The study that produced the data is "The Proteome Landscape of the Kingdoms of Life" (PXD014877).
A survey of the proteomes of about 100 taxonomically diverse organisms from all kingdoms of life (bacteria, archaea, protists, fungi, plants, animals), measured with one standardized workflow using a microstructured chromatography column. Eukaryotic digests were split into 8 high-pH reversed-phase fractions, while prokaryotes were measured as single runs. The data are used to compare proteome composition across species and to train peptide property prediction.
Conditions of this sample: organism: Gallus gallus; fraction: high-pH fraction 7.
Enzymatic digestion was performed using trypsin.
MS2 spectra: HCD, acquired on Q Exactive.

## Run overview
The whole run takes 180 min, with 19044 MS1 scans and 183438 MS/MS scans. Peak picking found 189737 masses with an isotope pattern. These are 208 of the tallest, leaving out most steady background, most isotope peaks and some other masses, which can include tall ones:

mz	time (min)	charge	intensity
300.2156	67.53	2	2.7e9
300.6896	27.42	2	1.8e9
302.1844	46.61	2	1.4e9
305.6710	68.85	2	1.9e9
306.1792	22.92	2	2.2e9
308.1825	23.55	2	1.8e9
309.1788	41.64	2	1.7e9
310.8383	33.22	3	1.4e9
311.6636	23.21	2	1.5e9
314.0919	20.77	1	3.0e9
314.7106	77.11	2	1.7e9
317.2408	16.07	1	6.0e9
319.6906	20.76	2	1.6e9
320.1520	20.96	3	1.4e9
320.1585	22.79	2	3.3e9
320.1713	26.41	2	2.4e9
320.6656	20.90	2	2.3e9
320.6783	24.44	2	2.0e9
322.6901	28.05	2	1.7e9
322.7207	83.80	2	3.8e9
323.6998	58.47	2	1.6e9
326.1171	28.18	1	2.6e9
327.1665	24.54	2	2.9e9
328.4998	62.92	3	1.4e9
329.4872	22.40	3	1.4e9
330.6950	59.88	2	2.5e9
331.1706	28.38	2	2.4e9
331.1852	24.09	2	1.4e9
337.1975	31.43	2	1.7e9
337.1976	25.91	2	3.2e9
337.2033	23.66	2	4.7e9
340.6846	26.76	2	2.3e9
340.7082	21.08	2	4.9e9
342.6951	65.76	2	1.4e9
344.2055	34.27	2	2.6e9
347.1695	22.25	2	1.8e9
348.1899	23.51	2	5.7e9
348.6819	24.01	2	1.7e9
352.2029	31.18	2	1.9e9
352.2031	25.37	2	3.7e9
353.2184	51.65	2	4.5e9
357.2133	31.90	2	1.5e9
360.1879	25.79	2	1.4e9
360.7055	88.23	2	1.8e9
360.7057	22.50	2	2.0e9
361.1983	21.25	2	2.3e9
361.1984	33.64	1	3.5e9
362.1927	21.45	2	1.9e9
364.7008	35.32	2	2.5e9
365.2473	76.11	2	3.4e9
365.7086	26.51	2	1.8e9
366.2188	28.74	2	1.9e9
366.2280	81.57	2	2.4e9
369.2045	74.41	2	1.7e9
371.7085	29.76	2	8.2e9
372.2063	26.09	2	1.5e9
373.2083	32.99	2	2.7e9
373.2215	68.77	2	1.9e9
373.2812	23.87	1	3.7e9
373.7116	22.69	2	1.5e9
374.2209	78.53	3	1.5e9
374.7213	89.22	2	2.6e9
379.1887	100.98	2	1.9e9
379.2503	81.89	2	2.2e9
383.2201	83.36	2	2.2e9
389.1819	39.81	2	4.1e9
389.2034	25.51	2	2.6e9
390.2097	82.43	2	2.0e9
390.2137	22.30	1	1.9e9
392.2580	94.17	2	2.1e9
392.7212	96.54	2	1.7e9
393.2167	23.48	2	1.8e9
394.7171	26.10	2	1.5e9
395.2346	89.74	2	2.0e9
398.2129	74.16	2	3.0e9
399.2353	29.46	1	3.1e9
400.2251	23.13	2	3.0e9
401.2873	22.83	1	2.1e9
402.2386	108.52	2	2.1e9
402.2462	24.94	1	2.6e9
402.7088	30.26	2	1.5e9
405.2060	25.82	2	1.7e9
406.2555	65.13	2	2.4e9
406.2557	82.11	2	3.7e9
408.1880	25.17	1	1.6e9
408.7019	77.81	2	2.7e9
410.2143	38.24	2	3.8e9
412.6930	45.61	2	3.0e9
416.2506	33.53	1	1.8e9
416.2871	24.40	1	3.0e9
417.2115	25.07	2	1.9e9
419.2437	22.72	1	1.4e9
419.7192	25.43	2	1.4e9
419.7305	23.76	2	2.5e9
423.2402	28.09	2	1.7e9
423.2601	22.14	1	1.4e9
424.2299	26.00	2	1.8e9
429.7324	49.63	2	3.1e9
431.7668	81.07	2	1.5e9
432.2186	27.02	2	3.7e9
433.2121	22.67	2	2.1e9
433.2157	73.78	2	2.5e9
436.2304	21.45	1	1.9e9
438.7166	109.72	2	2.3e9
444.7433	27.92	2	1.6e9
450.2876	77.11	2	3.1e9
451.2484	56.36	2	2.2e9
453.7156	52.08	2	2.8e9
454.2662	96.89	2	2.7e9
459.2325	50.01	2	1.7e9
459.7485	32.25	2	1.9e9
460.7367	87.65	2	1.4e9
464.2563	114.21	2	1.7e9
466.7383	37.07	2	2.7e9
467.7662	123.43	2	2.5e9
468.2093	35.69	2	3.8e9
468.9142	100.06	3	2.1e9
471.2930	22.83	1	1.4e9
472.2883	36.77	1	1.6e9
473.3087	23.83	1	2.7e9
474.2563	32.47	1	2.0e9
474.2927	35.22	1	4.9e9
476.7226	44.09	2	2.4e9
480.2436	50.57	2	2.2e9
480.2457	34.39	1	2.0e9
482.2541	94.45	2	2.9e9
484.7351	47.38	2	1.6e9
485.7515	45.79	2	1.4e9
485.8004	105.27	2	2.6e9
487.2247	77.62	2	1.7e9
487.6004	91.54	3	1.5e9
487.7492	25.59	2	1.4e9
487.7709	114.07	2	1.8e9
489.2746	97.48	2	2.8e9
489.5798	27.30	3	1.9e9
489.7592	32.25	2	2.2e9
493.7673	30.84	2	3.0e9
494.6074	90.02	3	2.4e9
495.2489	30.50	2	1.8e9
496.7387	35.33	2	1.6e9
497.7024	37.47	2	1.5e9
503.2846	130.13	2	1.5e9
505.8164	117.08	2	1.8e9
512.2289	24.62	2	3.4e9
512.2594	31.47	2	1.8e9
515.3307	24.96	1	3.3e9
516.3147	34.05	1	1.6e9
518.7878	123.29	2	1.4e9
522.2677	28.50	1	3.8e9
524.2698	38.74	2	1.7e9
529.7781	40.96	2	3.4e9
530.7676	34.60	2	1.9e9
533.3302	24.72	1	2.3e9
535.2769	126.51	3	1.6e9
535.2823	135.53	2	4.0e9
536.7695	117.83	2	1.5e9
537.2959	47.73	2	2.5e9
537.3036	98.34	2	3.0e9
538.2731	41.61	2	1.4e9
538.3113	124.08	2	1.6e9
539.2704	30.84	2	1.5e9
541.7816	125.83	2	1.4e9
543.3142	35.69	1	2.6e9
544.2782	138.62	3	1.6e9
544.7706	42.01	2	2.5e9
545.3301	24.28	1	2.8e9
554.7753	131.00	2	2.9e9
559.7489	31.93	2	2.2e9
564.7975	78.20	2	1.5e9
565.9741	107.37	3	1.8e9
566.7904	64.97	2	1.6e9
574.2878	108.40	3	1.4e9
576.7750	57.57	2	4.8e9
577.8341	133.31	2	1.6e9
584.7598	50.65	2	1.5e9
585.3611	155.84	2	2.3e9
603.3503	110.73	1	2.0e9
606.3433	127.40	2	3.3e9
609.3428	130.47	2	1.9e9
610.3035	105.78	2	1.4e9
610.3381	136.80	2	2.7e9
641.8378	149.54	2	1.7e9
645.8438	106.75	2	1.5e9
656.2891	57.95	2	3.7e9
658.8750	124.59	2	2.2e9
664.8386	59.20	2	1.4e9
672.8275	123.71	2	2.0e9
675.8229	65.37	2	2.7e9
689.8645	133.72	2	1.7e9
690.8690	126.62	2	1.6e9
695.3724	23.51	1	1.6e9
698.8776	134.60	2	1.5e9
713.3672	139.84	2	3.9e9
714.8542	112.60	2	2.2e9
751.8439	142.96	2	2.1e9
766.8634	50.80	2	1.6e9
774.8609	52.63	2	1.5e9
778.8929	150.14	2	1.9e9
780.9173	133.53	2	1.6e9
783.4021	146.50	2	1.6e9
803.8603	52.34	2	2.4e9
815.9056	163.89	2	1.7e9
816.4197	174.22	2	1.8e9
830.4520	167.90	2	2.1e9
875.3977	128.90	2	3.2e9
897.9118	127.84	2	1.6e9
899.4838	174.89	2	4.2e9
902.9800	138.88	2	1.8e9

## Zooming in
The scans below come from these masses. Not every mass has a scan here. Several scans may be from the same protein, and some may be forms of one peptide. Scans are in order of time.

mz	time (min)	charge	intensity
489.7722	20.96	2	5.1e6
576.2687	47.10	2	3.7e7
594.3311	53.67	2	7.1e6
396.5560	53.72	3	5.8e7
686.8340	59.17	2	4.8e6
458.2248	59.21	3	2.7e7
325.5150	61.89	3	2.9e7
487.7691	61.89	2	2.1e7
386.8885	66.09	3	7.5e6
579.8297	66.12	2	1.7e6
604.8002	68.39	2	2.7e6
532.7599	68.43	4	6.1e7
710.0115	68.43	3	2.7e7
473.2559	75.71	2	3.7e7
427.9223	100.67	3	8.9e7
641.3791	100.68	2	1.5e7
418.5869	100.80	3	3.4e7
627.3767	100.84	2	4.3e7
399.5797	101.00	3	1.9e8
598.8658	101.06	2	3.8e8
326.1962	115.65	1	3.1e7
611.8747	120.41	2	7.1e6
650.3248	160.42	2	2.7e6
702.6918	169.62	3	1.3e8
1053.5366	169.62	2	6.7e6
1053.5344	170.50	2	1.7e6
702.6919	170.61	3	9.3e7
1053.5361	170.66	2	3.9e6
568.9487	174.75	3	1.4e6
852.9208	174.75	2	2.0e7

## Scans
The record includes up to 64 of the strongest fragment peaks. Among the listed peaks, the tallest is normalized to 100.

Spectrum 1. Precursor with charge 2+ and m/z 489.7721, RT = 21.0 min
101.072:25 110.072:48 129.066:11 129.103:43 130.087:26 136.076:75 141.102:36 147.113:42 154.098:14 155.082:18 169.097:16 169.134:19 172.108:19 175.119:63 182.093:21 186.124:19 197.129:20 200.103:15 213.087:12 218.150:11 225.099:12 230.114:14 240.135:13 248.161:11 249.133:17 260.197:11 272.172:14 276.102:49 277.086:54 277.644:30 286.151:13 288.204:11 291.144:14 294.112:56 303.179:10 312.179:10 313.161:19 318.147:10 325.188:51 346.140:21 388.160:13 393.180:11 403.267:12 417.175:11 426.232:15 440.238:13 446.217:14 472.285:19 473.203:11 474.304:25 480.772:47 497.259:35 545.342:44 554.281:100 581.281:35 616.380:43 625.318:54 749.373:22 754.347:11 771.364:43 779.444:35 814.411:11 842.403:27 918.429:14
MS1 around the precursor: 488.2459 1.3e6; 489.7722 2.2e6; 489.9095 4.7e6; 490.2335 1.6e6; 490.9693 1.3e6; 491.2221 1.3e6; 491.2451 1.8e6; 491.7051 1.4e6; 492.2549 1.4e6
Putative IDs: {"QAYAAAK(+57.02)AK": "90%"}
Protein: Large ribosomal subunit protein uL30 (RPL7, Q5ZJ56)
Labelled peaks:
y1+: 147.113
y2+: 218.150
y3+: 403.267
y4+: 474.304
y5+: 545.342
y6+: 616.380
y7+: 779.444
b2+: 200.103
y1-H2O+: 129.103
y1-NH3+: 130.087
b2-H2O+: 182.093
b3-NH3+: 346.140
b4-NH3+: 417.175
a1+: 101.072
a2+: 172.108
precursor-H2O++: 480.772
imm. Y: 136.076

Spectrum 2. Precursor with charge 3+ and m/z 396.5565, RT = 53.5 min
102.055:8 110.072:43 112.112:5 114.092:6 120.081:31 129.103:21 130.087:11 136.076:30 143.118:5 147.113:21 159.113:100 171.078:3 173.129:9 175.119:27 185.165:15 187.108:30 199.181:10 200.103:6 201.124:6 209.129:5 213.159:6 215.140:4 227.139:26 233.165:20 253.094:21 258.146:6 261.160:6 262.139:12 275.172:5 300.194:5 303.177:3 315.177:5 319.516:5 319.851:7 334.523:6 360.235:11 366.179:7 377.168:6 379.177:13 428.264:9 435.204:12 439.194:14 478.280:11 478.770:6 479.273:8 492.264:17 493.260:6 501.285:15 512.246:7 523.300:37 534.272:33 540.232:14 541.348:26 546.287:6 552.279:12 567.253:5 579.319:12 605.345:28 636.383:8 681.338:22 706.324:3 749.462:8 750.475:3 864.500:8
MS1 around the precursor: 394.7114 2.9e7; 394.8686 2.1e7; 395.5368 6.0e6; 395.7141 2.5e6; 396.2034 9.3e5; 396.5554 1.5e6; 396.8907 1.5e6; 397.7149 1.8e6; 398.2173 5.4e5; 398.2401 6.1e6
Putative IDs: {"SVHDLIYK(+57.02)R": "75%"}
Protein: Large ribosomal subunit protein uL30 (RPL7, Q5ZJ56), if the peptide is right
Labelled peaks:
y1+: 175.119
y2+: 360.235
y3+: 523.300
y4+: 636.383
y5+: 749.462
y6+: 864.500
y7++: 501.285
y7+++: 334.523
b2+: 187.108
b4+: 439.194
b5+: 552.279
b5-H2O+: 534.272
a2+: 159.113
internal HD: 253.094
internal HDL: 366.179
imm. H: 110.072
imm. Y: 136.076

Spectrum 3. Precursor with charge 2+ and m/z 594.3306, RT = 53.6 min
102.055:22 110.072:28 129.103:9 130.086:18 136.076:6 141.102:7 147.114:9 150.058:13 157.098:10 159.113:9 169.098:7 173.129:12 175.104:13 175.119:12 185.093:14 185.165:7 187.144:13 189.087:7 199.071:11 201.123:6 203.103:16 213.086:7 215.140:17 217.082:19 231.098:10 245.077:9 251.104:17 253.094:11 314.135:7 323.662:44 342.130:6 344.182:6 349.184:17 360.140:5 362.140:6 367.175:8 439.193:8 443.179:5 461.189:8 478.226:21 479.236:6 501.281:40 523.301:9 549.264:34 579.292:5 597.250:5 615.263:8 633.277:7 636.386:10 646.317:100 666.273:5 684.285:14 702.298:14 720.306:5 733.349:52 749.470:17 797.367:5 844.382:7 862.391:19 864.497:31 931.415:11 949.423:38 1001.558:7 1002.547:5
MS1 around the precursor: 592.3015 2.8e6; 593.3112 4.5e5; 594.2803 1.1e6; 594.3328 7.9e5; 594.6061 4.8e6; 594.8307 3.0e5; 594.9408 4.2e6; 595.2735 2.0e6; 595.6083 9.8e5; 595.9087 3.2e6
Putative IDs: {"SVHDLIYK(+57.02)R": "75%"}
Protein: Large ribosomal subunit protein uL30 (RPL7, Q5ZJ56), if the peptide is right
Labelled peaks:
y1+: 175.119
y3+: 523.301
y4+: 636.386
y5+: 749.470
y6+: 864.497
y7+: 1001.558
y7++: 501.281
b4+: 439.193
b2-H2O+: 169.098
a2+: 159.113
imm. H: 110.072
imm. Y: 136.076

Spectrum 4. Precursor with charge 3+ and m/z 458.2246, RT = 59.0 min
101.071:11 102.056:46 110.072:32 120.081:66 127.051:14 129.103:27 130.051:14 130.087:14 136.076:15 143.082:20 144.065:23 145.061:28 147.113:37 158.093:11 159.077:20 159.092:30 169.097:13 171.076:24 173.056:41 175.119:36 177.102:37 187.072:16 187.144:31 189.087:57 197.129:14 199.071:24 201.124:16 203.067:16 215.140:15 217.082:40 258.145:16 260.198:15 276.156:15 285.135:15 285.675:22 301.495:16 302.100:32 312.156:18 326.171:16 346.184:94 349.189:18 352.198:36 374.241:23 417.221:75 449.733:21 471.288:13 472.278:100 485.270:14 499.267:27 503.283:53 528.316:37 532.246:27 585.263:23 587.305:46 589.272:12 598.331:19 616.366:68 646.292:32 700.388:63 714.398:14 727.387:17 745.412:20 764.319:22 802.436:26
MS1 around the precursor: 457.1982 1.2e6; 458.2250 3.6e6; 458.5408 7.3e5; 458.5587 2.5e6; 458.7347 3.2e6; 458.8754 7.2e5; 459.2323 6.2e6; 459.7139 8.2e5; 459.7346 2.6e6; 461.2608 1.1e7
Putative IDs: {"TIHFVEGGDAGNR": "99%"}
Protein: Large ribosomal subunit protein uL30 (RPL7, Q5ZJ56)
Labelled peaks:
y1+: 175.119
y3+: 346.184
y4+: 417.221
y5+: 532.246
y6+: 589.272
y7+: 646.292
b2+: 215.140
b3+: 352.198
b4+: 499.267
b5+: 598.331
b6+: 727.387
y1-NH3+: 158.093
b2-H2O+: 197.129
a2+: 187.144
imm. E: 102.056
imm. H: 110.072
imm. F: 120.081

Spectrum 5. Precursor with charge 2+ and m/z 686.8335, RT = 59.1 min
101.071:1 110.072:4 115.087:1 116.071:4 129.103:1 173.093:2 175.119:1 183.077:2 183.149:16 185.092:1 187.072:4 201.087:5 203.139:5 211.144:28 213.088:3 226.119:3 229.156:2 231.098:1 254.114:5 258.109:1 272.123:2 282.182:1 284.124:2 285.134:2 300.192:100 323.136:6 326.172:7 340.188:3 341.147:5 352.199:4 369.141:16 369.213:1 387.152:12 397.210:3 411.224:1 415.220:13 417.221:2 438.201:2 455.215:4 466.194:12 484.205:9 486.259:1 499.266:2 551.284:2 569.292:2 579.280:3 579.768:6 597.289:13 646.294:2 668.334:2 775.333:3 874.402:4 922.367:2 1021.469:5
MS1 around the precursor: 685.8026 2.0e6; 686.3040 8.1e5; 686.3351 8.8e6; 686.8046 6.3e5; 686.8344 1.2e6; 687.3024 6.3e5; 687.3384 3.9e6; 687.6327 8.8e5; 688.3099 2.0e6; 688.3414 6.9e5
The same neutral mass as scan 4, in a different charge state and at about the same time. Recurring here: that scan's b3+, b4+, y1+, y4+ and y7+.
Putative IDs: {"TIHFVEGGDAGNR": "90%"}
Protein: Large ribosomal subunit protein uL30 (RPL7, Q5ZJ56)
Labelled peaks:
y1+: 175.119
y4+: 417.221
y7+: 646.294
y8+: 775.333
y9+: 874.402
y10+: 1021.469
y11++: 579.768
b3+: 352.199
b4+: 499.266
imm. H: 110.072

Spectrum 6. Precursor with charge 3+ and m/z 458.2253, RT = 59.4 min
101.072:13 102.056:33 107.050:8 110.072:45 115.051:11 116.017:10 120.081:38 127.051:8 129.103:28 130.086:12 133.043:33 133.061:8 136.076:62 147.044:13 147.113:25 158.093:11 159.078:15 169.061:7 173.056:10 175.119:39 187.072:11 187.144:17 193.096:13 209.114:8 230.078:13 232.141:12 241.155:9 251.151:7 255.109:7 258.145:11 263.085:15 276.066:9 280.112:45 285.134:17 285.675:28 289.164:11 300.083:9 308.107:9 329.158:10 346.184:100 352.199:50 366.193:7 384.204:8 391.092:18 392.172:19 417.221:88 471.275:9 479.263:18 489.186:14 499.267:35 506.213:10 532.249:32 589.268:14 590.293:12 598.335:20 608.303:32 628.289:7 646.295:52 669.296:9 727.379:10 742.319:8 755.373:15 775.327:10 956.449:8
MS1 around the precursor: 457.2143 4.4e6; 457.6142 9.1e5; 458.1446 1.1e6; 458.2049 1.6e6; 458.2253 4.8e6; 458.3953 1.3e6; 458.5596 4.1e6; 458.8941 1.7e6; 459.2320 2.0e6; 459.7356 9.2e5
Same neutral mass as scan 5, in a different charge state and at about the same time. The peaks in common include that scan's b3+, b4+, y1+, y4+, y7+ and y8+.
Putative IDs: {"TIHFVEGGDAGNR": "99%"}
Protein: Large ribosomal subunit protein uL30 (RPL7, Q5ZJ56)
Labelled peaks:
y1+: 175.119
y2+: 289.164
y3+: 346.184
y4+: 417.221
y4++: 209.114
y5+: 532.249
y6+: 589.268
y7+: 646.295
y8+: 775.327
b3+: 352.199
b4+: 499.267
b5+: 598.335
b6+: 727.379
b9+: 956.449
y1-NH3+: 158.093
y3-NH3+: 329.158
a2+: 187.144
a4+: 471.275
internal GG: 115.051
internal EG-CO: 159.078
internal EG-H2O: 169.061
internal GD: 173.056
internal EG: 187.072
internal GGD: 230.078
internal IH: 251.151
internal HF: 285.134
internal HFV: 384.204
imm. E: 102.056
imm. H: 110.072
imm. F: 120.081

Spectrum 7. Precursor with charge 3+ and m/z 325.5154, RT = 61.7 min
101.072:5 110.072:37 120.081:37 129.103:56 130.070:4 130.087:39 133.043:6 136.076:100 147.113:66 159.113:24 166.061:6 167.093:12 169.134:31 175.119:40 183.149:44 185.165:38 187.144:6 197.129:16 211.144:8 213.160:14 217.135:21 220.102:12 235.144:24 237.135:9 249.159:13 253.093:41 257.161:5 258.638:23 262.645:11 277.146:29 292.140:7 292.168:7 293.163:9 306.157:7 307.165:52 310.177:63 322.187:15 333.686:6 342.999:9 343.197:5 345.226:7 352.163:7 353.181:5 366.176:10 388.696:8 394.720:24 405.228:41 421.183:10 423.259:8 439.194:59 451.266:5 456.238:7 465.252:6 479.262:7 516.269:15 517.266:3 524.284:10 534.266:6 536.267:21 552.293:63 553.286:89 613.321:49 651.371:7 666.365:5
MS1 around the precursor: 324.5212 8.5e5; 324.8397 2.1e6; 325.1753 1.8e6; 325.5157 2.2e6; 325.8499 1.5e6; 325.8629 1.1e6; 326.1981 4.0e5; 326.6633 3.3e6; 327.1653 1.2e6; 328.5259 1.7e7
Putative IDs: {"SVHDLIYK": "99%"}
Protein: Large ribosomal subunit protein uL30 (RPL7, Q5ZJ56)
Labelled peaks:
y1+: 147.113
y2+: 310.177
y3+: 423.259
y5+: 651.371
y6++: 394.720
b4+: 439.194
b4++: 220.102
y1-H2O+: 129.103
y1-NH3+: 130.087
y2-H2O+: 292.168
b3-H2O+: 306.157
b4-H2O+: 421.183
b5-H2O+: 534.266
a2+: 159.113
internal VHD: 352.163
internal HDL: 366.176
internal HDLI: 479.262
imm. H: 110.072
imm. Y: 136.076

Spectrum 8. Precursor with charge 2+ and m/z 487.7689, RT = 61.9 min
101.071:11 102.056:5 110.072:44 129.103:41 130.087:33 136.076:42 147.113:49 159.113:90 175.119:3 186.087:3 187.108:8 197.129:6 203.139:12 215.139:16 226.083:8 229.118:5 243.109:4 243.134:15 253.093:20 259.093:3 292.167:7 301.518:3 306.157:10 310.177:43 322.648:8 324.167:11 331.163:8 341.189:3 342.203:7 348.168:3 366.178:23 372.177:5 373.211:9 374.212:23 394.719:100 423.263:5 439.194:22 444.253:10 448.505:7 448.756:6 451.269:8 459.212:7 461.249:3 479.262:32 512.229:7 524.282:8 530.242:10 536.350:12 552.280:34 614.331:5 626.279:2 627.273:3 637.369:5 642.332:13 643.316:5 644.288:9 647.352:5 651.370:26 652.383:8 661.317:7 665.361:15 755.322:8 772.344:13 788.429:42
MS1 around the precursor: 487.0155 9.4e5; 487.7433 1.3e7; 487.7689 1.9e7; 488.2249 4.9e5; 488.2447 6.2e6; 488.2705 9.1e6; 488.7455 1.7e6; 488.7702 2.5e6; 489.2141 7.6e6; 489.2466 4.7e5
Same neutral mass as scan 7, at another charge and at about the same time. Recurring here: that scan's b4+, y1+, y2+, y3+, y5+ and y6++.
Putative IDs: {"SVHDLIYK": "99%"}
Protein: Large ribosomal subunit protein uL30 (RPL7, Q5ZJ56)
Labelled peaks:
y1+: 147.113
y2+: 310.177
y3+: 423.263
y4+: 536.350
y5+: 651.370
y6+: 788.429
y6++: 394.719
y7++: 444.253
b2+: 187.108
b3+: 324.167
b4+: 439.194
b5+: 552.280
b6+: 665.361
y1-H2O+: 129.103
y1-NH3+: 130.087
y2-H2O+: 292.167
b3-H2O+: 306.157
b6-H2O+: 647.352
a2+: 159.113
a5+: 524.282
a6+: 637.369
precursor-NH3++: 479.262
internal DL: 229.118
internal HD: 253.093
internal DLI: 342.203
internal HDL: 366.178
imm. H: 110.072
imm. Y: 136.076

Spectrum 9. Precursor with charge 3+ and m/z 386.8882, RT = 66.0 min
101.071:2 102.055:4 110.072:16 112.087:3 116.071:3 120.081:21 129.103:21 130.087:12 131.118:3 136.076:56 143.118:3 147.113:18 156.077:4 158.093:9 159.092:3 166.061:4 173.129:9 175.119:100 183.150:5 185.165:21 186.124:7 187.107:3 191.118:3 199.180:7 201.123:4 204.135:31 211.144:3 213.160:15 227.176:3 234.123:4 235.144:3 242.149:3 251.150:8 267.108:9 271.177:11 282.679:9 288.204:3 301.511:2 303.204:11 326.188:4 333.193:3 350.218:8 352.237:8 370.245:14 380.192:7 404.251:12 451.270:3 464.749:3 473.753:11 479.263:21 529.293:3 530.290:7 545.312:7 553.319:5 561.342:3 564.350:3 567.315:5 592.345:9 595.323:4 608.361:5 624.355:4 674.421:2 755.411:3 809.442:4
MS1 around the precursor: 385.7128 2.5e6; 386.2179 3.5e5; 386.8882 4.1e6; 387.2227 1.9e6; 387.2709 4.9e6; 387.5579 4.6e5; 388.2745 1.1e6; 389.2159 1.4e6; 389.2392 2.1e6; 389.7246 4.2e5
Putative IDs: {"VIHEIYTVGK": "99%"}
Protein: Large ribosomal subunit protein uL30 (RPL7, Q5ZJ56)
Labelled peaks:
y1+: 147.113
y2+: 204.135
y3+: 303.204
y4+: 404.251
y5+: 567.315
y7+: 809.442
y8++: 473.753
b2+: 213.160
b3+: 350.218
b4+: 479.263
b5+: 592.345
b6+: 755.411
y1-H2O+: 129.103
y1-NH3+: 130.087
y2-H2O+: 186.124
y2-NH3+: 187.107
y8-H2O++: 464.749
a2+: 185.165
a4+: 451.270
a5+: 564.350
internal TV-CO: 173.129
internal TV: 201.123
internal IH: 251.150
internal HE: 267.108
internal IHE: 380.192
imm. E: 102.055
imm. H: 110.072
imm. Y: 136.076

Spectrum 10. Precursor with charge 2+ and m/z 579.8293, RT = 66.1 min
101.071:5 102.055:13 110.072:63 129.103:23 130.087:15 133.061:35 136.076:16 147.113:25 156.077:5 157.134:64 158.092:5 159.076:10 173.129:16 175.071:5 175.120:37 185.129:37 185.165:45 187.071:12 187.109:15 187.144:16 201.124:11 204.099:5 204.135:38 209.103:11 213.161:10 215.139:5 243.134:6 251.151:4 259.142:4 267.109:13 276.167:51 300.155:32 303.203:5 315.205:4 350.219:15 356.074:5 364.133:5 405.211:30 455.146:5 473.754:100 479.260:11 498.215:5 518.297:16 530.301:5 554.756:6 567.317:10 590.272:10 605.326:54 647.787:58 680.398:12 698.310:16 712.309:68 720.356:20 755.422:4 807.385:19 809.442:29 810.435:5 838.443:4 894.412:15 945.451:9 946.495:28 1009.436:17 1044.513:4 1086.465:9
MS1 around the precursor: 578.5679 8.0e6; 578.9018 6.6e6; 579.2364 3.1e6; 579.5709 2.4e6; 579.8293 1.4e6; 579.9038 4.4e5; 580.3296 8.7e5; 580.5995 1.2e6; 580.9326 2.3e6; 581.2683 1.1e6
Same neutral mass as scan 9, in a different charge state and at about the same time. Shared peaks include scan 9's b3+, b4+, y1+, y2+, y3+, y5+, y7+ and y8++.
Putative IDs: {"VIHEIYTVGK": "99%"}
Protein: Large ribosomal subunit protein uL30 (RPL7, Q5ZJ56)
Labelled peaks:
y1+: 147.113
y2+: 204.135
y3+: 303.203
y5+: 567.317
y6+: 680.398
y7+: 809.442
y8+: 946.495
y8++: 473.754
y9++: 530.301
b2+: 213.161
b3+: 350.219
b4+: 479.260
y1-H2O+: 129.103
y1-NH3+: 130.087
y2-NH3+: 187.109
b7-H2O+: 838.443
a2+: 185.165
imm. E: 102.055
imm. H: 110.072
imm. Y: 136.076

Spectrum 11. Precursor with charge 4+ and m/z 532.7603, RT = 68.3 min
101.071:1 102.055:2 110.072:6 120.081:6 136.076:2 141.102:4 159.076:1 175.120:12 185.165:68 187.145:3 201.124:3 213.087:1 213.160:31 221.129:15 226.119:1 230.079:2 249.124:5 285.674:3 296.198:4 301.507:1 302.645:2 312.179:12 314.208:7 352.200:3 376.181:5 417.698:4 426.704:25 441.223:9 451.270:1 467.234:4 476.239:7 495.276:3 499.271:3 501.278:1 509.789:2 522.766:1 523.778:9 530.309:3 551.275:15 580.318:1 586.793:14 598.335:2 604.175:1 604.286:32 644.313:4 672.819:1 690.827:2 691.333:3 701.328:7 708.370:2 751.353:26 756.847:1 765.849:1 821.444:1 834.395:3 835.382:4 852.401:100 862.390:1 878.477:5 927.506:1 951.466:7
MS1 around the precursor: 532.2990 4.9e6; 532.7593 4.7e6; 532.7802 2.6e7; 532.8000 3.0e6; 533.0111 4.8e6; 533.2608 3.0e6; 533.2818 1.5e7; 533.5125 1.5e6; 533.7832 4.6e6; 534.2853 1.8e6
Relative to scan 6, the neutral mass is about 755.36 Da heavier. Recurring here: that scan's b3+, b4+, b5+ and y1+. Moved by the same mass, divided by the ion's charge: scan 6's y4++ to 586.793 (y10++ here).
Putative IDs: {"TIHFVEGGDAGNREDQINR": "99%"}
Protein: Large ribosomal subunit protein uL30 (RPL7, Q5ZJ56)
Labelled peaks:
y1+: 175.120
y4+: 530.309
y8++: 522.766
y9++: 551.275
y10++: 586.793
y11++: 644.313
y12++: 672.819
y13++: 701.328
y14++: 765.849
b3+: 352.200
b4+: 499.271
b5+: 598.335
y14-H2O++: 756.847
b5-H2O+: 580.318
a2+: 187.145
imm. Q: 101.071
imm. E: 102.055
imm. H: 110.072
imm. F: 120.081

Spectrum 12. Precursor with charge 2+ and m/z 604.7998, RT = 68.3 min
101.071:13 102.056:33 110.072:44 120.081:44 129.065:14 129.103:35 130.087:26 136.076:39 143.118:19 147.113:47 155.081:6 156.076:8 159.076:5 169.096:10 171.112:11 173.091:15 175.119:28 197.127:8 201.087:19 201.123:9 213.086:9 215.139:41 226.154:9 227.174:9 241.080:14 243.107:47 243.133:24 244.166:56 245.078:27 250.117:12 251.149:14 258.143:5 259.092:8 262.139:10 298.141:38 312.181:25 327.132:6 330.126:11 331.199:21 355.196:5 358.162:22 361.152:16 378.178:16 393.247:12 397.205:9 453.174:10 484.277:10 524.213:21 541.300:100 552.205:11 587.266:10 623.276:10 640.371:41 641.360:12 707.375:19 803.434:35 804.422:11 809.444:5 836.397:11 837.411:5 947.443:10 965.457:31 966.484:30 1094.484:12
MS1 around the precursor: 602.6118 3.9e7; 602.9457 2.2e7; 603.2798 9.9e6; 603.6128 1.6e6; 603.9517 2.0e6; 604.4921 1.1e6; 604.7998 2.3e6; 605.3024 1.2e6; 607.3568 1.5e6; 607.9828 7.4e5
Putative IDs: {"AGNYYVPAEPK": "99%"}
Protein: Large ribosomal subunit protein uL30 (RPL7, Q5ZJ56)
Labelled peaks:
y1+: 147.113
y2+: 244.166
y5+: 541.300
y6+: 640.371
y7+: 803.434
y8+: 966.484
b2+: 129.065
b3+: 243.107
b8+: 836.397
y1-H2O+: 129.103
y1-NH3+: 130.087
y2-H2O+: 226.154
y3-H2O+: 355.196
b5-NH3+: 552.205
b9-H2O+: 947.443
a2+: 101.071
internal PAE: 298.141
imm. E: 102.056
imm. Y: 136.076

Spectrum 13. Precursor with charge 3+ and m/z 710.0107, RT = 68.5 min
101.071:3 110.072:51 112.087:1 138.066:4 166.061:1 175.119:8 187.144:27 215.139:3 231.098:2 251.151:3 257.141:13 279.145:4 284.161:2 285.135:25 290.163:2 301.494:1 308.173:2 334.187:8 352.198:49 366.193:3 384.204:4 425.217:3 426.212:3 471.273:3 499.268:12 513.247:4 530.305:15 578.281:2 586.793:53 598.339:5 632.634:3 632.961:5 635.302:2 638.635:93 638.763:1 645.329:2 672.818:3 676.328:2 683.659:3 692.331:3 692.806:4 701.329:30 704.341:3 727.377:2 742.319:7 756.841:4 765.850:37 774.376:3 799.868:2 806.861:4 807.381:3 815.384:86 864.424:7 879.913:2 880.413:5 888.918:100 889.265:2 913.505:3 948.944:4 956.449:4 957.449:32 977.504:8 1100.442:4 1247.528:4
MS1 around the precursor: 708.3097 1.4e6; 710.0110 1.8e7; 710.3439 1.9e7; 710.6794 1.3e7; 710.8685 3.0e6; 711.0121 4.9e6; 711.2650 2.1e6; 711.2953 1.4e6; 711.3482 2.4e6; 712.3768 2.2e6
The same neutral mass as scan 11, in a different charge state and at about the same time. Shared peaks include that scan's b4+, b5+, y1+, y4+, y10++, y12++, y13++ and y14++.
Putative IDs: {"TIHFVEGGDAGNREDQINR": "99%"}
Protein: Large ribosomal subunit protein uL30 (RPL7, Q5ZJ56)
Labelled peaks:
y1+: 175.119
y4+: 530.305
y5+: 645.329
y6+: 774.376
y10++: 586.793
y12++: 672.818
y13++: 701.329
y14++: 765.850
y15++: 815.384
y16++: 888.918
y17++: 957.449
y17+++: 638.635
y18+++: 676.328
b2+: 215.139
b3+: 352.198
b4+: 499.268
b5+: 598.339
b6+: 727.377
b9+: 956.449
b15++: 799.868
y4-NH3++: 257.141
y10-NH3++: 578.281
y11-H2O++: 635.302
y14-H2O++: 756.841
y16-H2O++: 879.913
y16-NH3++: 880.413
b3-H2O+: 334.187
a2+: 187.144
a4+: 471.273
precursor-NH3+++: 704.341
internal IH: 251.151
internal HF: 285.135
internal HFV: 384.204
internal HFVE: 513.247
imm. Q: 101.071
imm. H: 110.072
imm. R-NH3: 112.087

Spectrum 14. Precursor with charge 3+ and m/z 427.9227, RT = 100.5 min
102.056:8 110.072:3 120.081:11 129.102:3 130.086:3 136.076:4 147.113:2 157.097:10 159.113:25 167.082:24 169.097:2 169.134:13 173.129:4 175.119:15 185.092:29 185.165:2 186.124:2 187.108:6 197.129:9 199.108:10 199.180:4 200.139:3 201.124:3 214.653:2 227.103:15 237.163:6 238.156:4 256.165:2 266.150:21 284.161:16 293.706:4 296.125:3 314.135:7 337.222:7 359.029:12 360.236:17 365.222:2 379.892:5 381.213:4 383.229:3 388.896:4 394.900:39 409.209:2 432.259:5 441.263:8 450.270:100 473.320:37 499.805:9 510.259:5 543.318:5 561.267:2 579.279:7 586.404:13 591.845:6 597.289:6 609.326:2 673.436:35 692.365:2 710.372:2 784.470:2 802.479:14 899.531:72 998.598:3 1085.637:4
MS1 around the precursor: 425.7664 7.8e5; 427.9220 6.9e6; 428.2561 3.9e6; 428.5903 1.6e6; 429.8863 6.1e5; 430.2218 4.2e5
Putative IDs: {"VPSVPESLLK(+57.02)R": "90%"}
Protein: Large ribosomal subunit protein uL30 (RPL7, Q5ZJ56)
Labelled peaks:
y1+: 175.119
y2+: 360.236
y3+: 473.320
y3++: 237.163
y4+: 586.404
y4++: 293.706
y5+: 673.436
y5++: 337.222
y6+: 802.479
y7+: 899.531
y7++: 450.270
y8+: 998.598
y8++: 499.805
y9+: 1085.637
y9++: 543.318
y10++: 591.845
y10+++: 394.900
b2+: 197.129
b3+: 284.161
b4+: 383.229
b6+: 609.326
y6-H2O+: 784.470
y7-H2O++: 441.263
b3-H2O+: 266.150
b4-H2O+: 365.222
a2+: 169.134
a3+: 256.165
internal PS-CO: 157.097
internal SV-CO: 159.113
internal PS-H2O: 167.082
internal SV-H2O: 169.097
internal SL-CO: 173.129
internal PS: 185.092
internal SV: 187.108
internal PE-CO: 199.108
internal SL: 201.124
internal PE: 227.103
internal PES-H2O: 296.125
internal PES: 314.135
internal PSVP: 381.213
internal PSVPE: 510.259
internal PSVPES: 597.289
imm. E: 102.056

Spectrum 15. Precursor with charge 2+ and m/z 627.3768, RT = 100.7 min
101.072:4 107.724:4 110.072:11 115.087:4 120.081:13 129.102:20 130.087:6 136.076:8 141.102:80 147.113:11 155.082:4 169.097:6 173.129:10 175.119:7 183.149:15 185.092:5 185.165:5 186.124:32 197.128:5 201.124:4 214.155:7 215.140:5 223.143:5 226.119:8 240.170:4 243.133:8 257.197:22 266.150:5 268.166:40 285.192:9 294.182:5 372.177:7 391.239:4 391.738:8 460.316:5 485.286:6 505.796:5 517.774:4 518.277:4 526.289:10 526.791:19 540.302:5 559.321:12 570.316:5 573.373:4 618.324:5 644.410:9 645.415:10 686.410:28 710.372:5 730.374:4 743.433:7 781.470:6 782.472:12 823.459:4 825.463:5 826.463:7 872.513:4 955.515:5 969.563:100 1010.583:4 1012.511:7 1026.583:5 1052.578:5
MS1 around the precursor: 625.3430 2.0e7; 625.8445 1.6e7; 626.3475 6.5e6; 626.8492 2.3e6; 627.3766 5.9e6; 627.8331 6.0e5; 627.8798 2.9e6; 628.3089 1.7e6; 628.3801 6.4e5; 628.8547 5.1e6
Putative IDs: {"K(+57.02)VPSVPESLLK": "85%"}
Protein: Large ribosomal subunit protein uL30 (RPL7, Q5ZJ56)
Labelled peaks:
y1+: 147.113
y4+: 460.316
y6+: 686.410
y8+: 872.513
y9+: 969.563
y9++: 485.286
b2+: 285.192
y1-H2O+: 129.102
y1-NH3+: 130.087
b2-NH3+: 268.166
a2+: 257.197
internal PESLL: 540.302

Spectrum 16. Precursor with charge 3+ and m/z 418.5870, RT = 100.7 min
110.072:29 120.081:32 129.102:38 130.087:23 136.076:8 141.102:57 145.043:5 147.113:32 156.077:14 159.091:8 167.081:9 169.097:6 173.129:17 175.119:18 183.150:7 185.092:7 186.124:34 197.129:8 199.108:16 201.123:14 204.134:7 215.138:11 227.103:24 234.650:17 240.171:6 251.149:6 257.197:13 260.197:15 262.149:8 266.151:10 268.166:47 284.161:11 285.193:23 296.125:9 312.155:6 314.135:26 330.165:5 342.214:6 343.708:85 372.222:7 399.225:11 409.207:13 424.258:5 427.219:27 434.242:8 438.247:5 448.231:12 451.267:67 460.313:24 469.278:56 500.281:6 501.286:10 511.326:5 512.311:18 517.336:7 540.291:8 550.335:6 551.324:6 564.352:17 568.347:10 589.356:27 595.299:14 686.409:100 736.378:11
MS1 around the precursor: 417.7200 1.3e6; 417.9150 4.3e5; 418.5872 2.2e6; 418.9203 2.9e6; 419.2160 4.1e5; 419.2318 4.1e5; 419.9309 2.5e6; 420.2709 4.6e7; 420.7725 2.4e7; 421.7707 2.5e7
The same neutral mass as scan 15, in a different charge state and at about the same time. The peaks in common include that scan's b2+, y1+, y4+ and y6+.
Putative IDs: {"K(+57.02)VPSVPESLLK": "60%", "(+57.02)-KVPSVPESLLK": "25%"}
The peaks do not settle the modification site.
Protein: Large ribosomal subunit protein uL30 (RPL7, Q5ZJ56)
Labelled peaks (best match):
y1+: 147.113
y2+: 260.197
y4+: 460.313
y5+: 589.356
y6+: 686.409
y6++: 343.708
b2+: 285.193
b4+: 469.278
b5+: 568.347
y1-H2O+: 129.102
y1-NH3+: 130.087
b2-NH3+: 268.166
b4-H2O+: 451.267
b5-H2O+: 550.335
b5-NH3+: 551.324
a2+: 257.197
internal PS-H2O: 167.081
internal SL-CO: 173.129
internal PS: 185.092
internal VP: 197.129
internal PE-CO: 199.108
internal SL: 201.123
internal PE: 227.103
internal VPS-H2O: 266.151
internal VPS: 284.161
internal PES-H2O: 296.125
internal ESL-H2O: 312.155
internal PES: 314.135
internal ESL: 330.165
internal PESL: 427.219

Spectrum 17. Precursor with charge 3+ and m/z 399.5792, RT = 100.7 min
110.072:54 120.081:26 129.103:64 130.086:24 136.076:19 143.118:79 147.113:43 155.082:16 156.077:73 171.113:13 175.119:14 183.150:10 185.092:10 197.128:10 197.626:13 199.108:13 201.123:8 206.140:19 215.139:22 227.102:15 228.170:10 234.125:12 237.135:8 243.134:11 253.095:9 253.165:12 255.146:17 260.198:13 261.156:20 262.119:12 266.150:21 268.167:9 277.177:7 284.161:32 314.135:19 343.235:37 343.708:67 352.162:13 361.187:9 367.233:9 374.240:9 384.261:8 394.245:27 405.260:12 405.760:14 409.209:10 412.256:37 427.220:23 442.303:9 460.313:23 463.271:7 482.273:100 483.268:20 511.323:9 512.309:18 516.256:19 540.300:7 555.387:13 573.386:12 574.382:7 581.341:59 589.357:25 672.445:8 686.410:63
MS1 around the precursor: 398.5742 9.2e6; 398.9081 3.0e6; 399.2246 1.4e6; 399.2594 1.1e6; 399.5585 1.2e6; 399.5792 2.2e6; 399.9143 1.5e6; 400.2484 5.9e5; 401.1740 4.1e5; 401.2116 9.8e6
Against scan 15, this peptide measures about 57.02 Da lighter. The peaks in common include that scan's y1+, y4+ and y6+. Moved by the same mass: that scan's b2+ to 228.170.
Putative IDs: {"KVPSVPESLLK": "99%"}
Protein: Large ribosomal subunit protein uL30 (RPL7, Q5ZJ56)
Labelled peaks:
y1+: 147.113
y2+: 260.198
y4+: 460.313
y5+: 589.357
y6+: 686.410
y6++: 343.708
b2+: 228.170
b4+: 412.256
b5+: 511.323
y1-H2O+: 129.103
y1-NH3+: 130.086
y4-H2O+: 442.303
b4-H2O+: 394.245
b4-H2O++: 197.626
a4+: 384.261
internal VPS-H2O: 266.150
internal VPS: 284.161
internal PES: 314.135
internal PESL: 427.220
internal PESLL: 540.300

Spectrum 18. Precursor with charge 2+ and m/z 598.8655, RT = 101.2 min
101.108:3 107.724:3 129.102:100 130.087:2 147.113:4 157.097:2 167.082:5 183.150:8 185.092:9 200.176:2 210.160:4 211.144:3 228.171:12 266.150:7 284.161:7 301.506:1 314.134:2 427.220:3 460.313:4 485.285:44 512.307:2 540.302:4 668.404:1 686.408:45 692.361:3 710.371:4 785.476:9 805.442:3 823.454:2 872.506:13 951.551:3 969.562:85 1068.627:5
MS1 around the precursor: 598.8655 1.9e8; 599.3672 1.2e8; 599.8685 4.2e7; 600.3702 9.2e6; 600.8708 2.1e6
Same neutral mass as scan 17, at another charge. Recurring here: that scan's b2+, y1+, y4+ and y6+.
Putative IDs: {"KVPSVPESLLK": "99%"}
Protein: Large ribosomal subunit protein uL30 (RPL7, Q5ZJ56)
Labelled peaks:
y1+: 147.113
y4+: 460.313
y6+: 686.408
y7+: 785.476
y8+: 872.506
y9+: 969.562
y9++: 485.285
y10+: 1068.627
b2+: 228.171
y1-H2O+: 129.102
y1-NH3+: 130.087
y6-H2O+: 668.404
y9-H2O+: 951.551
b2-H2O+: 210.160
b2-NH3+: 211.144
a1+: 101.108
a2+: 200.176
internal PS-CO: 157.097
internal PS-H2O: 167.082
internal PS: 185.092
internal VPS-H2O: 266.150
internal VPS: 284.161
internal PES: 314.134
internal PESL: 427.220
internal PESLL: 540.302

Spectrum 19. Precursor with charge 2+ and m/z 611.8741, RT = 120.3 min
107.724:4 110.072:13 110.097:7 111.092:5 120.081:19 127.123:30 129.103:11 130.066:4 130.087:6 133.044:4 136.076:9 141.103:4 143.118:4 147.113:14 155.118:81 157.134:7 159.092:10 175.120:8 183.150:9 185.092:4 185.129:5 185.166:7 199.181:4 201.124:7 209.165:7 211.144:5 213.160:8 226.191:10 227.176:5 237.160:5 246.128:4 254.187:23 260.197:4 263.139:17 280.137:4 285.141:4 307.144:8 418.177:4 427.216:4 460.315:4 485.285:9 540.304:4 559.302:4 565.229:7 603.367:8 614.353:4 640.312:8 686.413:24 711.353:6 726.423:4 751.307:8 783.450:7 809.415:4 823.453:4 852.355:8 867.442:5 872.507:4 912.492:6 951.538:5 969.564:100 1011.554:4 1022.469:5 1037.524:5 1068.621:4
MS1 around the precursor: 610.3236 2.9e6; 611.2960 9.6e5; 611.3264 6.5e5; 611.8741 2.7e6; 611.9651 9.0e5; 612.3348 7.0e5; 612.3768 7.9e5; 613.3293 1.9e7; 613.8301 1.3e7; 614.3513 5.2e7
Relative to scan 18, the neutral mass is about 26.02 Da heavier. Shared peaks include that scan's y1+, y4+, y6+, y8+, y9+ and y9++. Shifted by that mass: scan 18's b2+ to 254.187.
Putative IDs: {"(+26.02)-KVPSVPESLLK": "70%"}
Protein: Large ribosomal subunit protein uL30 (RPL7, Q5ZJ56), if the peptide is right
Labelled peaks:
y1+: 147.113
y2+: 260.197
y4+: 460.315
y6+: 686.413
y8+: 872.507
y9+: 969.564
y9++: 485.285
b1+: 155.118
b2+: 254.187
y1-H2O+: 129.103
y1-NH3+: 130.087
b2-NH3+: 237.160
a1+: 127.123
a2+: 226.191
precursor-NH3++: 603.367
internal PS: 185.092
internal LL-CO: 199.181
internal SL: 201.124
internal LL: 227.176
internal PESL: 427.216
internal PESLL: 540.304

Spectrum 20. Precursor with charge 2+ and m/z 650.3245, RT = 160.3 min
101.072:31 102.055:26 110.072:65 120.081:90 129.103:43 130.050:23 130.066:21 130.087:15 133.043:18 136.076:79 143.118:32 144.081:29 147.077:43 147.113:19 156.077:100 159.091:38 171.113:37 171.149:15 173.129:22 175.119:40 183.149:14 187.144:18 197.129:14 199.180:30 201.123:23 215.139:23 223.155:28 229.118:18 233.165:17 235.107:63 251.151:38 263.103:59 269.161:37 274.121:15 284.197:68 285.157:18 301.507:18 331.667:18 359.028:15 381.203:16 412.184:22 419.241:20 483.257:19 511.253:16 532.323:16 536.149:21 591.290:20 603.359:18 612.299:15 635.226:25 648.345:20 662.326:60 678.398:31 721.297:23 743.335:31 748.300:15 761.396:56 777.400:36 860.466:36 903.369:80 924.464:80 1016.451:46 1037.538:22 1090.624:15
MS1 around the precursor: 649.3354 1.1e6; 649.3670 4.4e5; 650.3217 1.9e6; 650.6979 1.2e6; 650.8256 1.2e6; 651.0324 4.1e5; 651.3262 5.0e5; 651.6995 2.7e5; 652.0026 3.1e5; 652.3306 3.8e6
Putative IDs: {"LGIIC(+57.02)MEDVIH": "99%"}
Protein: Large ribosomal subunit protein uL30 (RPL7, Q5ZJ56)
Labelled peaks:
y1+: 156.077
y2+: 269.161
y4+: 483.257
y5+: 612.299
y6+: 743.335
y7+: 903.369
y8+: 1016.451
b2+: 171.113
b3+: 284.197
y2-H2O+: 251.151
a2+: 143.118
internal C(+57.02)MED: 536.149
imm. E: 102.055
imm. H: 110.072
imm. C(cam): 133.043

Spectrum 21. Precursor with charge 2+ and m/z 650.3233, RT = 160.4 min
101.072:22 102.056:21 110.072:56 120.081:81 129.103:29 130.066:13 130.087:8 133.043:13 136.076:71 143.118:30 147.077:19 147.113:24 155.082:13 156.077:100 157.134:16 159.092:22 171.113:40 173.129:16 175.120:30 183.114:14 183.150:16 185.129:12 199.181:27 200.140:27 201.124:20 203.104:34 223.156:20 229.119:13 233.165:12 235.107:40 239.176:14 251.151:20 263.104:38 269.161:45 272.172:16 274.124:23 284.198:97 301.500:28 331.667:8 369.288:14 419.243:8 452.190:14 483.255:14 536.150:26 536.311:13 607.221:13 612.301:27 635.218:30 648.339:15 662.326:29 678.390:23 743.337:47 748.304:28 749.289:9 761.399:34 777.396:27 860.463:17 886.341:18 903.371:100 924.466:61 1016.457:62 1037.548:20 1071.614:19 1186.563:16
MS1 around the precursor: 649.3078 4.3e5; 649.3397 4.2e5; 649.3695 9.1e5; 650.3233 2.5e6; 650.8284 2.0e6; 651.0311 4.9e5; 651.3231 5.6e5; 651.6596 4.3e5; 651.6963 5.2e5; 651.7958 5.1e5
The same precursor as scan 20 and at about the same time. Shared peaks include scan 20's b3+, y1+, y2+, y4+, y5+, y6+, y7+ and y8+.
Putative IDs: {"LGIIC(+57.02)MEDVIH": "99%"}
Protein: Large ribosomal subunit protein uL30 (RPL7, Q5ZJ56)
Labelled peaks:
y1+: 156.077
y2+: 269.161
y4+: 483.255
y5+: 612.301
y6+: 743.337
y7+: 903.371
y7++: 452.190
y8+: 1016.457
y10+: 1186.563
b2+: 171.113
b3+: 284.198
y2-H2O+: 251.151
a2+: 143.118
internal C(+57.02)MED: 536.150
imm. E: 102.056
imm. H: 110.072
imm. C(cam): 133.043

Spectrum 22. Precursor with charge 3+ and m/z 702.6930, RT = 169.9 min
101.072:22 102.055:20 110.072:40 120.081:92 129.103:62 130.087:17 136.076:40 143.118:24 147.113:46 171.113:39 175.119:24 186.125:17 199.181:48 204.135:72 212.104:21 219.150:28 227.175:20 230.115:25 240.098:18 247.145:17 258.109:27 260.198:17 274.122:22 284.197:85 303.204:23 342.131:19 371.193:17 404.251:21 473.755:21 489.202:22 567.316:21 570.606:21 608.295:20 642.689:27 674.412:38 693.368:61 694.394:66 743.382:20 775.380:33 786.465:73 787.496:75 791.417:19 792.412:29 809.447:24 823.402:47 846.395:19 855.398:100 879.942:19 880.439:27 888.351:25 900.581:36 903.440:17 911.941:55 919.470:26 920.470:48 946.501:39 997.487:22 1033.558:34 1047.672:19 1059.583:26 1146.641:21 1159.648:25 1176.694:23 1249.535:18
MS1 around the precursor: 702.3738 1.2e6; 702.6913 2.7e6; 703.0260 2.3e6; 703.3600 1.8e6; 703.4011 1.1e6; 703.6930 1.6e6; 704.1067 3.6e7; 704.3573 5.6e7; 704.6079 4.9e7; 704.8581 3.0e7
Relative to scan 21, the neutral mass is about 806.43 Da heavier. The peaks in common include that scan's b2+ and b3+. Moved by the same mass, divided by the ion's charge: that scan's y7++ to 855.398 (y14++ here).
Putative IDs: {"LGIIC(+57.02)M(+15.99)EDVIHEIYTVGK": "99%"}
Protein: Large ribosomal subunit protein uL30 (RPL7, Q5ZJ56)
Labelled peaks:
y1+: 147.113
y2+: 204.135
y3+: 303.204
y4+: 404.251
y5+: 567.316
y7+: 809.447
y8+: 946.501
y8++: 473.755
y9+: 1059.583
y13++: 775.380
y14++: 855.398
y15++: 911.941
y15+++: 608.295
b2+: 171.113
b3+: 284.197
y1-H2O+: 129.103
y1-NH3+: 130.087
y2-H2O+: 186.125
y7-NH3+: 792.412
y13-CH4SO++: 743.382
y14-CH4SO++: 823.402
y14-H2O++: 846.395
y15-CH4SO++: 879.942
a2+: 143.118
imm. E: 102.055
imm. H: 110.072
imm. Y: 136.076
y15-CH4SO++ isotope: 880.439

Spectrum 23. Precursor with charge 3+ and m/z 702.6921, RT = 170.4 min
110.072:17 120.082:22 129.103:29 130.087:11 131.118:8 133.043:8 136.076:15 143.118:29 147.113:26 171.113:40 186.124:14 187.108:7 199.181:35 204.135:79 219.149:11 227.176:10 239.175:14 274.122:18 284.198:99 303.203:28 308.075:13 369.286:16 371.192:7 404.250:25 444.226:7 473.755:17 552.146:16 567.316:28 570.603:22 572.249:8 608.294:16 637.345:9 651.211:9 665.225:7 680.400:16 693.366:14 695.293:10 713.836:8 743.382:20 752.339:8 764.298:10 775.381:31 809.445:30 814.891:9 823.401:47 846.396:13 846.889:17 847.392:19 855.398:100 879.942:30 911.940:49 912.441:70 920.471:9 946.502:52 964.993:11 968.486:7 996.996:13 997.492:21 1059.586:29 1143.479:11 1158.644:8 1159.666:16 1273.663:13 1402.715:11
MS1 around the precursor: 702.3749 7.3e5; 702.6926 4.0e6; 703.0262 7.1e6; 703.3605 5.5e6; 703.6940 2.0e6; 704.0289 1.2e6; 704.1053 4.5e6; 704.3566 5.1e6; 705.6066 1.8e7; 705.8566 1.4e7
The same precursor as scan 22. Recurring here: that scan's y7+, y8+, y8++, y9+, y13++, y14++, y15++ and y15+++.
Putative IDs: {"LGIIC(+57.02)M(+15.99)EDVIHEIYTVGK": "99%"}
Protein: Large ribosomal subunit protein uL30 (RPL7, Q5ZJ56)
Labelled peaks:
y1+: 147.113
y2+: 204.135
y3+: 303.203
y4+: 404.250
y5+: 567.316
y6+: 680.400
y7+: 809.445
y8+: 946.502
y8++: 473.755
y9+: 1059.586
y10+: 1158.644
y11++: 637.345
y12+: 1402.715
y13++: 775.381
y14++: 855.398
y15++: 911.940
y15+++: 608.294
y16++: 968.486
y17++: 996.996
b2+: 171.113
b3+: 284.198
b12++: 713.836
y1-H2O+: 129.103
y1-NH3+: 130.087
y2-H2O+: 186.124
y2-NH3+: 187.108
y13-CH4SO++: 743.382
y14-CH4SO++: 823.401
y14-H2O++: 846.396
y14-NH3++: 846.889
y15-CH4SO++: 879.942
y17-CH4SO++: 964.993
a2+: 143.118
internal II-CO: 199.181
internal II: 227.176
internal IC(+57.02): 274.122
internal C(+57.02)M(+15.99): 308.075
internal GIIC(+57.02): 444.226
internal C(+57.02)M(+15.99)ED: 552.146
imm. H: 110.072
imm. C(cam): 133.043
imm. Y: 136.076
y14-NH3++ isotope: 847.392
y15++ isotope: 912.441
y17++ isotope: 997.492

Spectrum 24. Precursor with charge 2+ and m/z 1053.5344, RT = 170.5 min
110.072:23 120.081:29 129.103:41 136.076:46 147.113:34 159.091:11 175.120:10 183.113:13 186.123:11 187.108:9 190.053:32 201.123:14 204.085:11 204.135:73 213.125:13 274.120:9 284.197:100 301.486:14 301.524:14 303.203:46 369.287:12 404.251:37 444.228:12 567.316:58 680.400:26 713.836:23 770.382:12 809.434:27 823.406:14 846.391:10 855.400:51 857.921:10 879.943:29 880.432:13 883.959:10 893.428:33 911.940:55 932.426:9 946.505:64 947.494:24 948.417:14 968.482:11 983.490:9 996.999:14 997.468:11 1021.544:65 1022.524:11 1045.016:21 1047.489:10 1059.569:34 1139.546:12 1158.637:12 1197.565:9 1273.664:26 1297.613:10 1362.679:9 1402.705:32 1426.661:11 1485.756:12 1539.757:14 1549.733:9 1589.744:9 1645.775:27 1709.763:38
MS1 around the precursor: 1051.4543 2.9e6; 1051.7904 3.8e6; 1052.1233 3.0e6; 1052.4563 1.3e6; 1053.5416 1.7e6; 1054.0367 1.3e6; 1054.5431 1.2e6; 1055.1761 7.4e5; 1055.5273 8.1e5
Same neutral mass as scan 23, in a different charge state and at about the same time. The peaks in common include that scan's y8+, y9+, y10+, y12+, y14++, y15++, y16++ and y17++.
Putative IDs: {"LGIIC(+57.02)M(+15.99)EDVIHEIYTVGK": "99%"}
Protein: Large ribosomal subunit protein uL30 (RPL7, Q5ZJ56)
Labelled peaks:
y1+: 147.113
y2+: 204.135
y3+: 303.203
y4+: 404.251
y5+: 567.316
y6+: 680.400
y7+: 809.434
y8+: 946.505
y9+: 1059.569
y10+: 1158.637
y11+: 1273.664
y12+: 1402.705
y13+: 1549.733
y14+: 1709.763
y14++: 855.400
y15++: 911.940
y16++: 968.482
y17++: 996.999
b3+: 284.197
b8+: 948.417
b9+: 1047.489
b11+: 1297.613
b12+: 1426.661
b12++: 713.836
b13+: 1539.757
b13++: 770.382
y1-H2O+: 129.103
y2-H2O+: 186.123
y2-NH3+: 187.108
y13-CH4SO+: 1485.756
y14-H2O++: 846.391
y15-CH4SO++: 879.943
b9-CH4SO+: 983.490
b12-CH4SO+: 1362.679
b15-H2O++: 893.428
precursor-NH3++: 1045.016
internal TV-H2O: 183.113
internal TV: 201.123
internal IC(+57.02): 274.120
internal GIIC(+57.02): 444.228
imm. H: 110.072
imm. Y: 136.076

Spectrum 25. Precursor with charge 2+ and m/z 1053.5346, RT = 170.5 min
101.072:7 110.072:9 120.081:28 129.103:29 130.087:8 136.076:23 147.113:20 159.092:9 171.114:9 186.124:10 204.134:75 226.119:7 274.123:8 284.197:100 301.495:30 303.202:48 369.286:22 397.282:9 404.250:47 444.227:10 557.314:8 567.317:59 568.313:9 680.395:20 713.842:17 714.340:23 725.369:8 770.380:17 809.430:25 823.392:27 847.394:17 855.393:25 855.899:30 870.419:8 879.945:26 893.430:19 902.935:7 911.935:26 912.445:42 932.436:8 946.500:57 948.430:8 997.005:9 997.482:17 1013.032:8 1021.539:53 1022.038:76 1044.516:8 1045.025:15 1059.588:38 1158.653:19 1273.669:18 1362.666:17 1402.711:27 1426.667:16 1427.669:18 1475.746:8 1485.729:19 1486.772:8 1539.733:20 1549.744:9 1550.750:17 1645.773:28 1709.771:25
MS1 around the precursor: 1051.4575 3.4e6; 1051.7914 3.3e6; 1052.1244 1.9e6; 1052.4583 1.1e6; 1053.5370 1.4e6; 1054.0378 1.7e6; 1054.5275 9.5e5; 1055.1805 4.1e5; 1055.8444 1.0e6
Same neutral mass as scan 23, in a different charge state and at about the same time. The peaks in common include scan 23's y7+, y8+, y9+, y10+, y12+, y14++, y15++ and y17++.
Putative IDs: {"LGIIC(+57.02)M(+15.99)EDVIHEIYTVGK": "99%"}
Protein: Large ribosomal subunit protein uL30 (RPL7, Q5ZJ56)
Labelled peaks:
y1+: 147.113
y2+: 204.134
y3+: 303.202
y4+: 404.250
y5+: 567.317
y6+: 680.395
y7+: 809.430
y8+: 946.500
y9+: 1059.588
y10+: 1158.653
y11+: 1273.669
y12+: 1402.711
y13+: 1549.744
y14+: 1709.771
y14++: 855.393
y15++: 911.935
y17++: 997.005
b2+: 171.114
b3+: 284.197
b4+: 397.282
b5+: 557.314
b8+: 948.430
b12+: 1426.667
b12++: 713.842
b13+: 1539.733
b13++: 770.380
y1-H2O+: 129.103
y1-NH3+: 130.087
y2-H2O+: 186.124
y14-CH4SO++: 823.392
y15-CH4SO++: 879.945
y15-H2O++: 902.935
b12-CH4SO+: 1362.666
b15-H2O++: 893.430
a4+: 369.286
precursor-CH4SO++: 1021.539
precursor-H2O++: 1044.516
precursor-NH3++: 1045.025
internal IC(+57.02): 274.123
internal GIIC(+57.02): 444.227
imm. H: 110.072
imm. Y: 136.076
b12++ isotope: 714.340
y14++ isotope: 855.899
y15++ isotope: 912.445
precursor-CH4SO++ isotope: 1022.038
b12+ isotope: 1427.669

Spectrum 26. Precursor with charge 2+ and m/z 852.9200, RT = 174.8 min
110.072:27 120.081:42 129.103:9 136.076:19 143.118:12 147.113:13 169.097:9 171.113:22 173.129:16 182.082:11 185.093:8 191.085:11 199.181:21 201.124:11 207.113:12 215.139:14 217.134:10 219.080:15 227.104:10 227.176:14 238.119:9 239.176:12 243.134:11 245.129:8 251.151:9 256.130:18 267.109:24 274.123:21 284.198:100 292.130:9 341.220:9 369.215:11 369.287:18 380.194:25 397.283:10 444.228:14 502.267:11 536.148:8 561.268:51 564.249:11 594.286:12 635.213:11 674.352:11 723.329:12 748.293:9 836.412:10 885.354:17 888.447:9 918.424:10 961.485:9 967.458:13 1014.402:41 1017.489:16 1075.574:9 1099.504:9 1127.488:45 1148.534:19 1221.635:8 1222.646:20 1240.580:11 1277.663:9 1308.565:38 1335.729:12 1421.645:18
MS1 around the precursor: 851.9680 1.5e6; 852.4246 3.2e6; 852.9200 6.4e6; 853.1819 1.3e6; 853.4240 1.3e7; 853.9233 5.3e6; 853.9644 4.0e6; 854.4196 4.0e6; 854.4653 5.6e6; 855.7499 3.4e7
Relative to scan 20, this peptide measures about 405.19 Da heavier. Recurring here: scan 20's b2+ and b3+. Moved by the same mass: scan 20's y1+ to 561.268 (y4+ here), y2+ to 674.352 (y5+ here), y4+ to 888.447 (y7+ here), y5+ to 1017.489 (y8+ here), y6+ to 1148.534 (y9+ here).
Putative IDs: {"LGIIC(+57.02)MEDVIHEIY": "99%"}
Protein: Large ribosomal subunit protein uL30 (RPL7, Q5ZJ56)
Labelled peaks:
y1+: 182.082
y4+: 561.268
y5+: 674.352
y7+: 888.447
y8+: 1017.489
y9+: 1148.534
y10+: 1308.565
y11+: 1421.645
b2+: 171.113
b3+: 284.198
b4+: 397.283
a2+: 143.118
a4+: 369.287
internal IHE: 380.194
internal GIIC(+57.02): 444.228
internal C(+57.02)MED: 536.148
imm. H: 110.072
imm. Y: 136.076

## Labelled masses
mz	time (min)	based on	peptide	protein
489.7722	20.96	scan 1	QAYAAAK(+57.02)AK	RPL7
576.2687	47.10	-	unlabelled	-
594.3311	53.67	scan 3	SVHDLIYK(+57.02)R (uncertain)	RPL7, if the peptide is right
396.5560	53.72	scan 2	SVHDLIYK(+57.02)R (uncertain)	RPL7, if the peptide is right
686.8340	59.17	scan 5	TIHFVEGGDAGNR	RPL7
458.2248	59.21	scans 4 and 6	TIHFVEGGDAGNR	RPL7
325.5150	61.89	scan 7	SVHDLIYK	RPL7
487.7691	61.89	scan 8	SVHDLIYK	RPL7
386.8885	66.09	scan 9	VIHEIYTVGK	RPL7
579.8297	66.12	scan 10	VIHEIYTVGK	RPL7
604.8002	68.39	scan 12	AGNYYVPAEPK	RPL7
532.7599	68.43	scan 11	TIHFVEGGDAGNREDQINR	RPL7
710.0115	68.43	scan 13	TIHFVEGGDAGNREDQINR	RPL7
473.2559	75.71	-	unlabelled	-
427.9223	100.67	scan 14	VPSVPESLLK(+57.02)R	RPL7
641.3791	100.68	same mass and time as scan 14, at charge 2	VPSVPESLLK(+57.02)R	RPL7
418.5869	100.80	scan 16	K(+57.02)VPSVPESLLK (site uncertain)	RPL7
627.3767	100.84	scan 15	K(+57.02)VPSVPESLLK	RPL7
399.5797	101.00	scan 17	KVPSVPESLLK	RPL7
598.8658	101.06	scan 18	KVPSVPESLLK	RPL7
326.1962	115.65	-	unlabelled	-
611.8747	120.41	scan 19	(+26.02)-KVPSVPESLLK (uncertain)	RPL7, if the peptide is right
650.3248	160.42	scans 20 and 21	LGIIC(+57.02)MEDVIH	RPL7
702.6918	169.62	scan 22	LGIIC(+57.02)M(+15.99)EDVIHEIYTVGK	RPL7
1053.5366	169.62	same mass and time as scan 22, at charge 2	LGIIC(+57.02)M(+15.99)EDVIHEIYTVGK	RPL7
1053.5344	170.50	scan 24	LGIIC(+57.02)M(+15.99)EDVIHEIYTVGK	RPL7
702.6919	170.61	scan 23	LGIIC(+57.02)M(+15.99)EDVIHEIYTVGK	RPL7
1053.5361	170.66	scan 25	LGIIC(+57.02)M(+15.99)EDVIHEIYTVGK	RPL7
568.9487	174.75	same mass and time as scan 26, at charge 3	LGIIC(+57.02)MEDVIHEIY	RPL7
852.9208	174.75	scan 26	LGIIC(+57.02)MEDVIHEIY	RPL7

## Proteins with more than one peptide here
- Scans 1, 4, 5, 6, 7, 8, 9, 10, 11, 12, 13, 14, 15, 16, 17, 18, 20, 21, 22, 23, 24, 25 and 26: 11 peptides of Large ribosomal subunit protein uL30 (RPL7, Q5ZJ56). These scans cover residues 8-19, 21-29, 76-86, 147-154, 180-197 and 222-240 of its 246 residues. Scans 2, 3 and 19 may belong here too.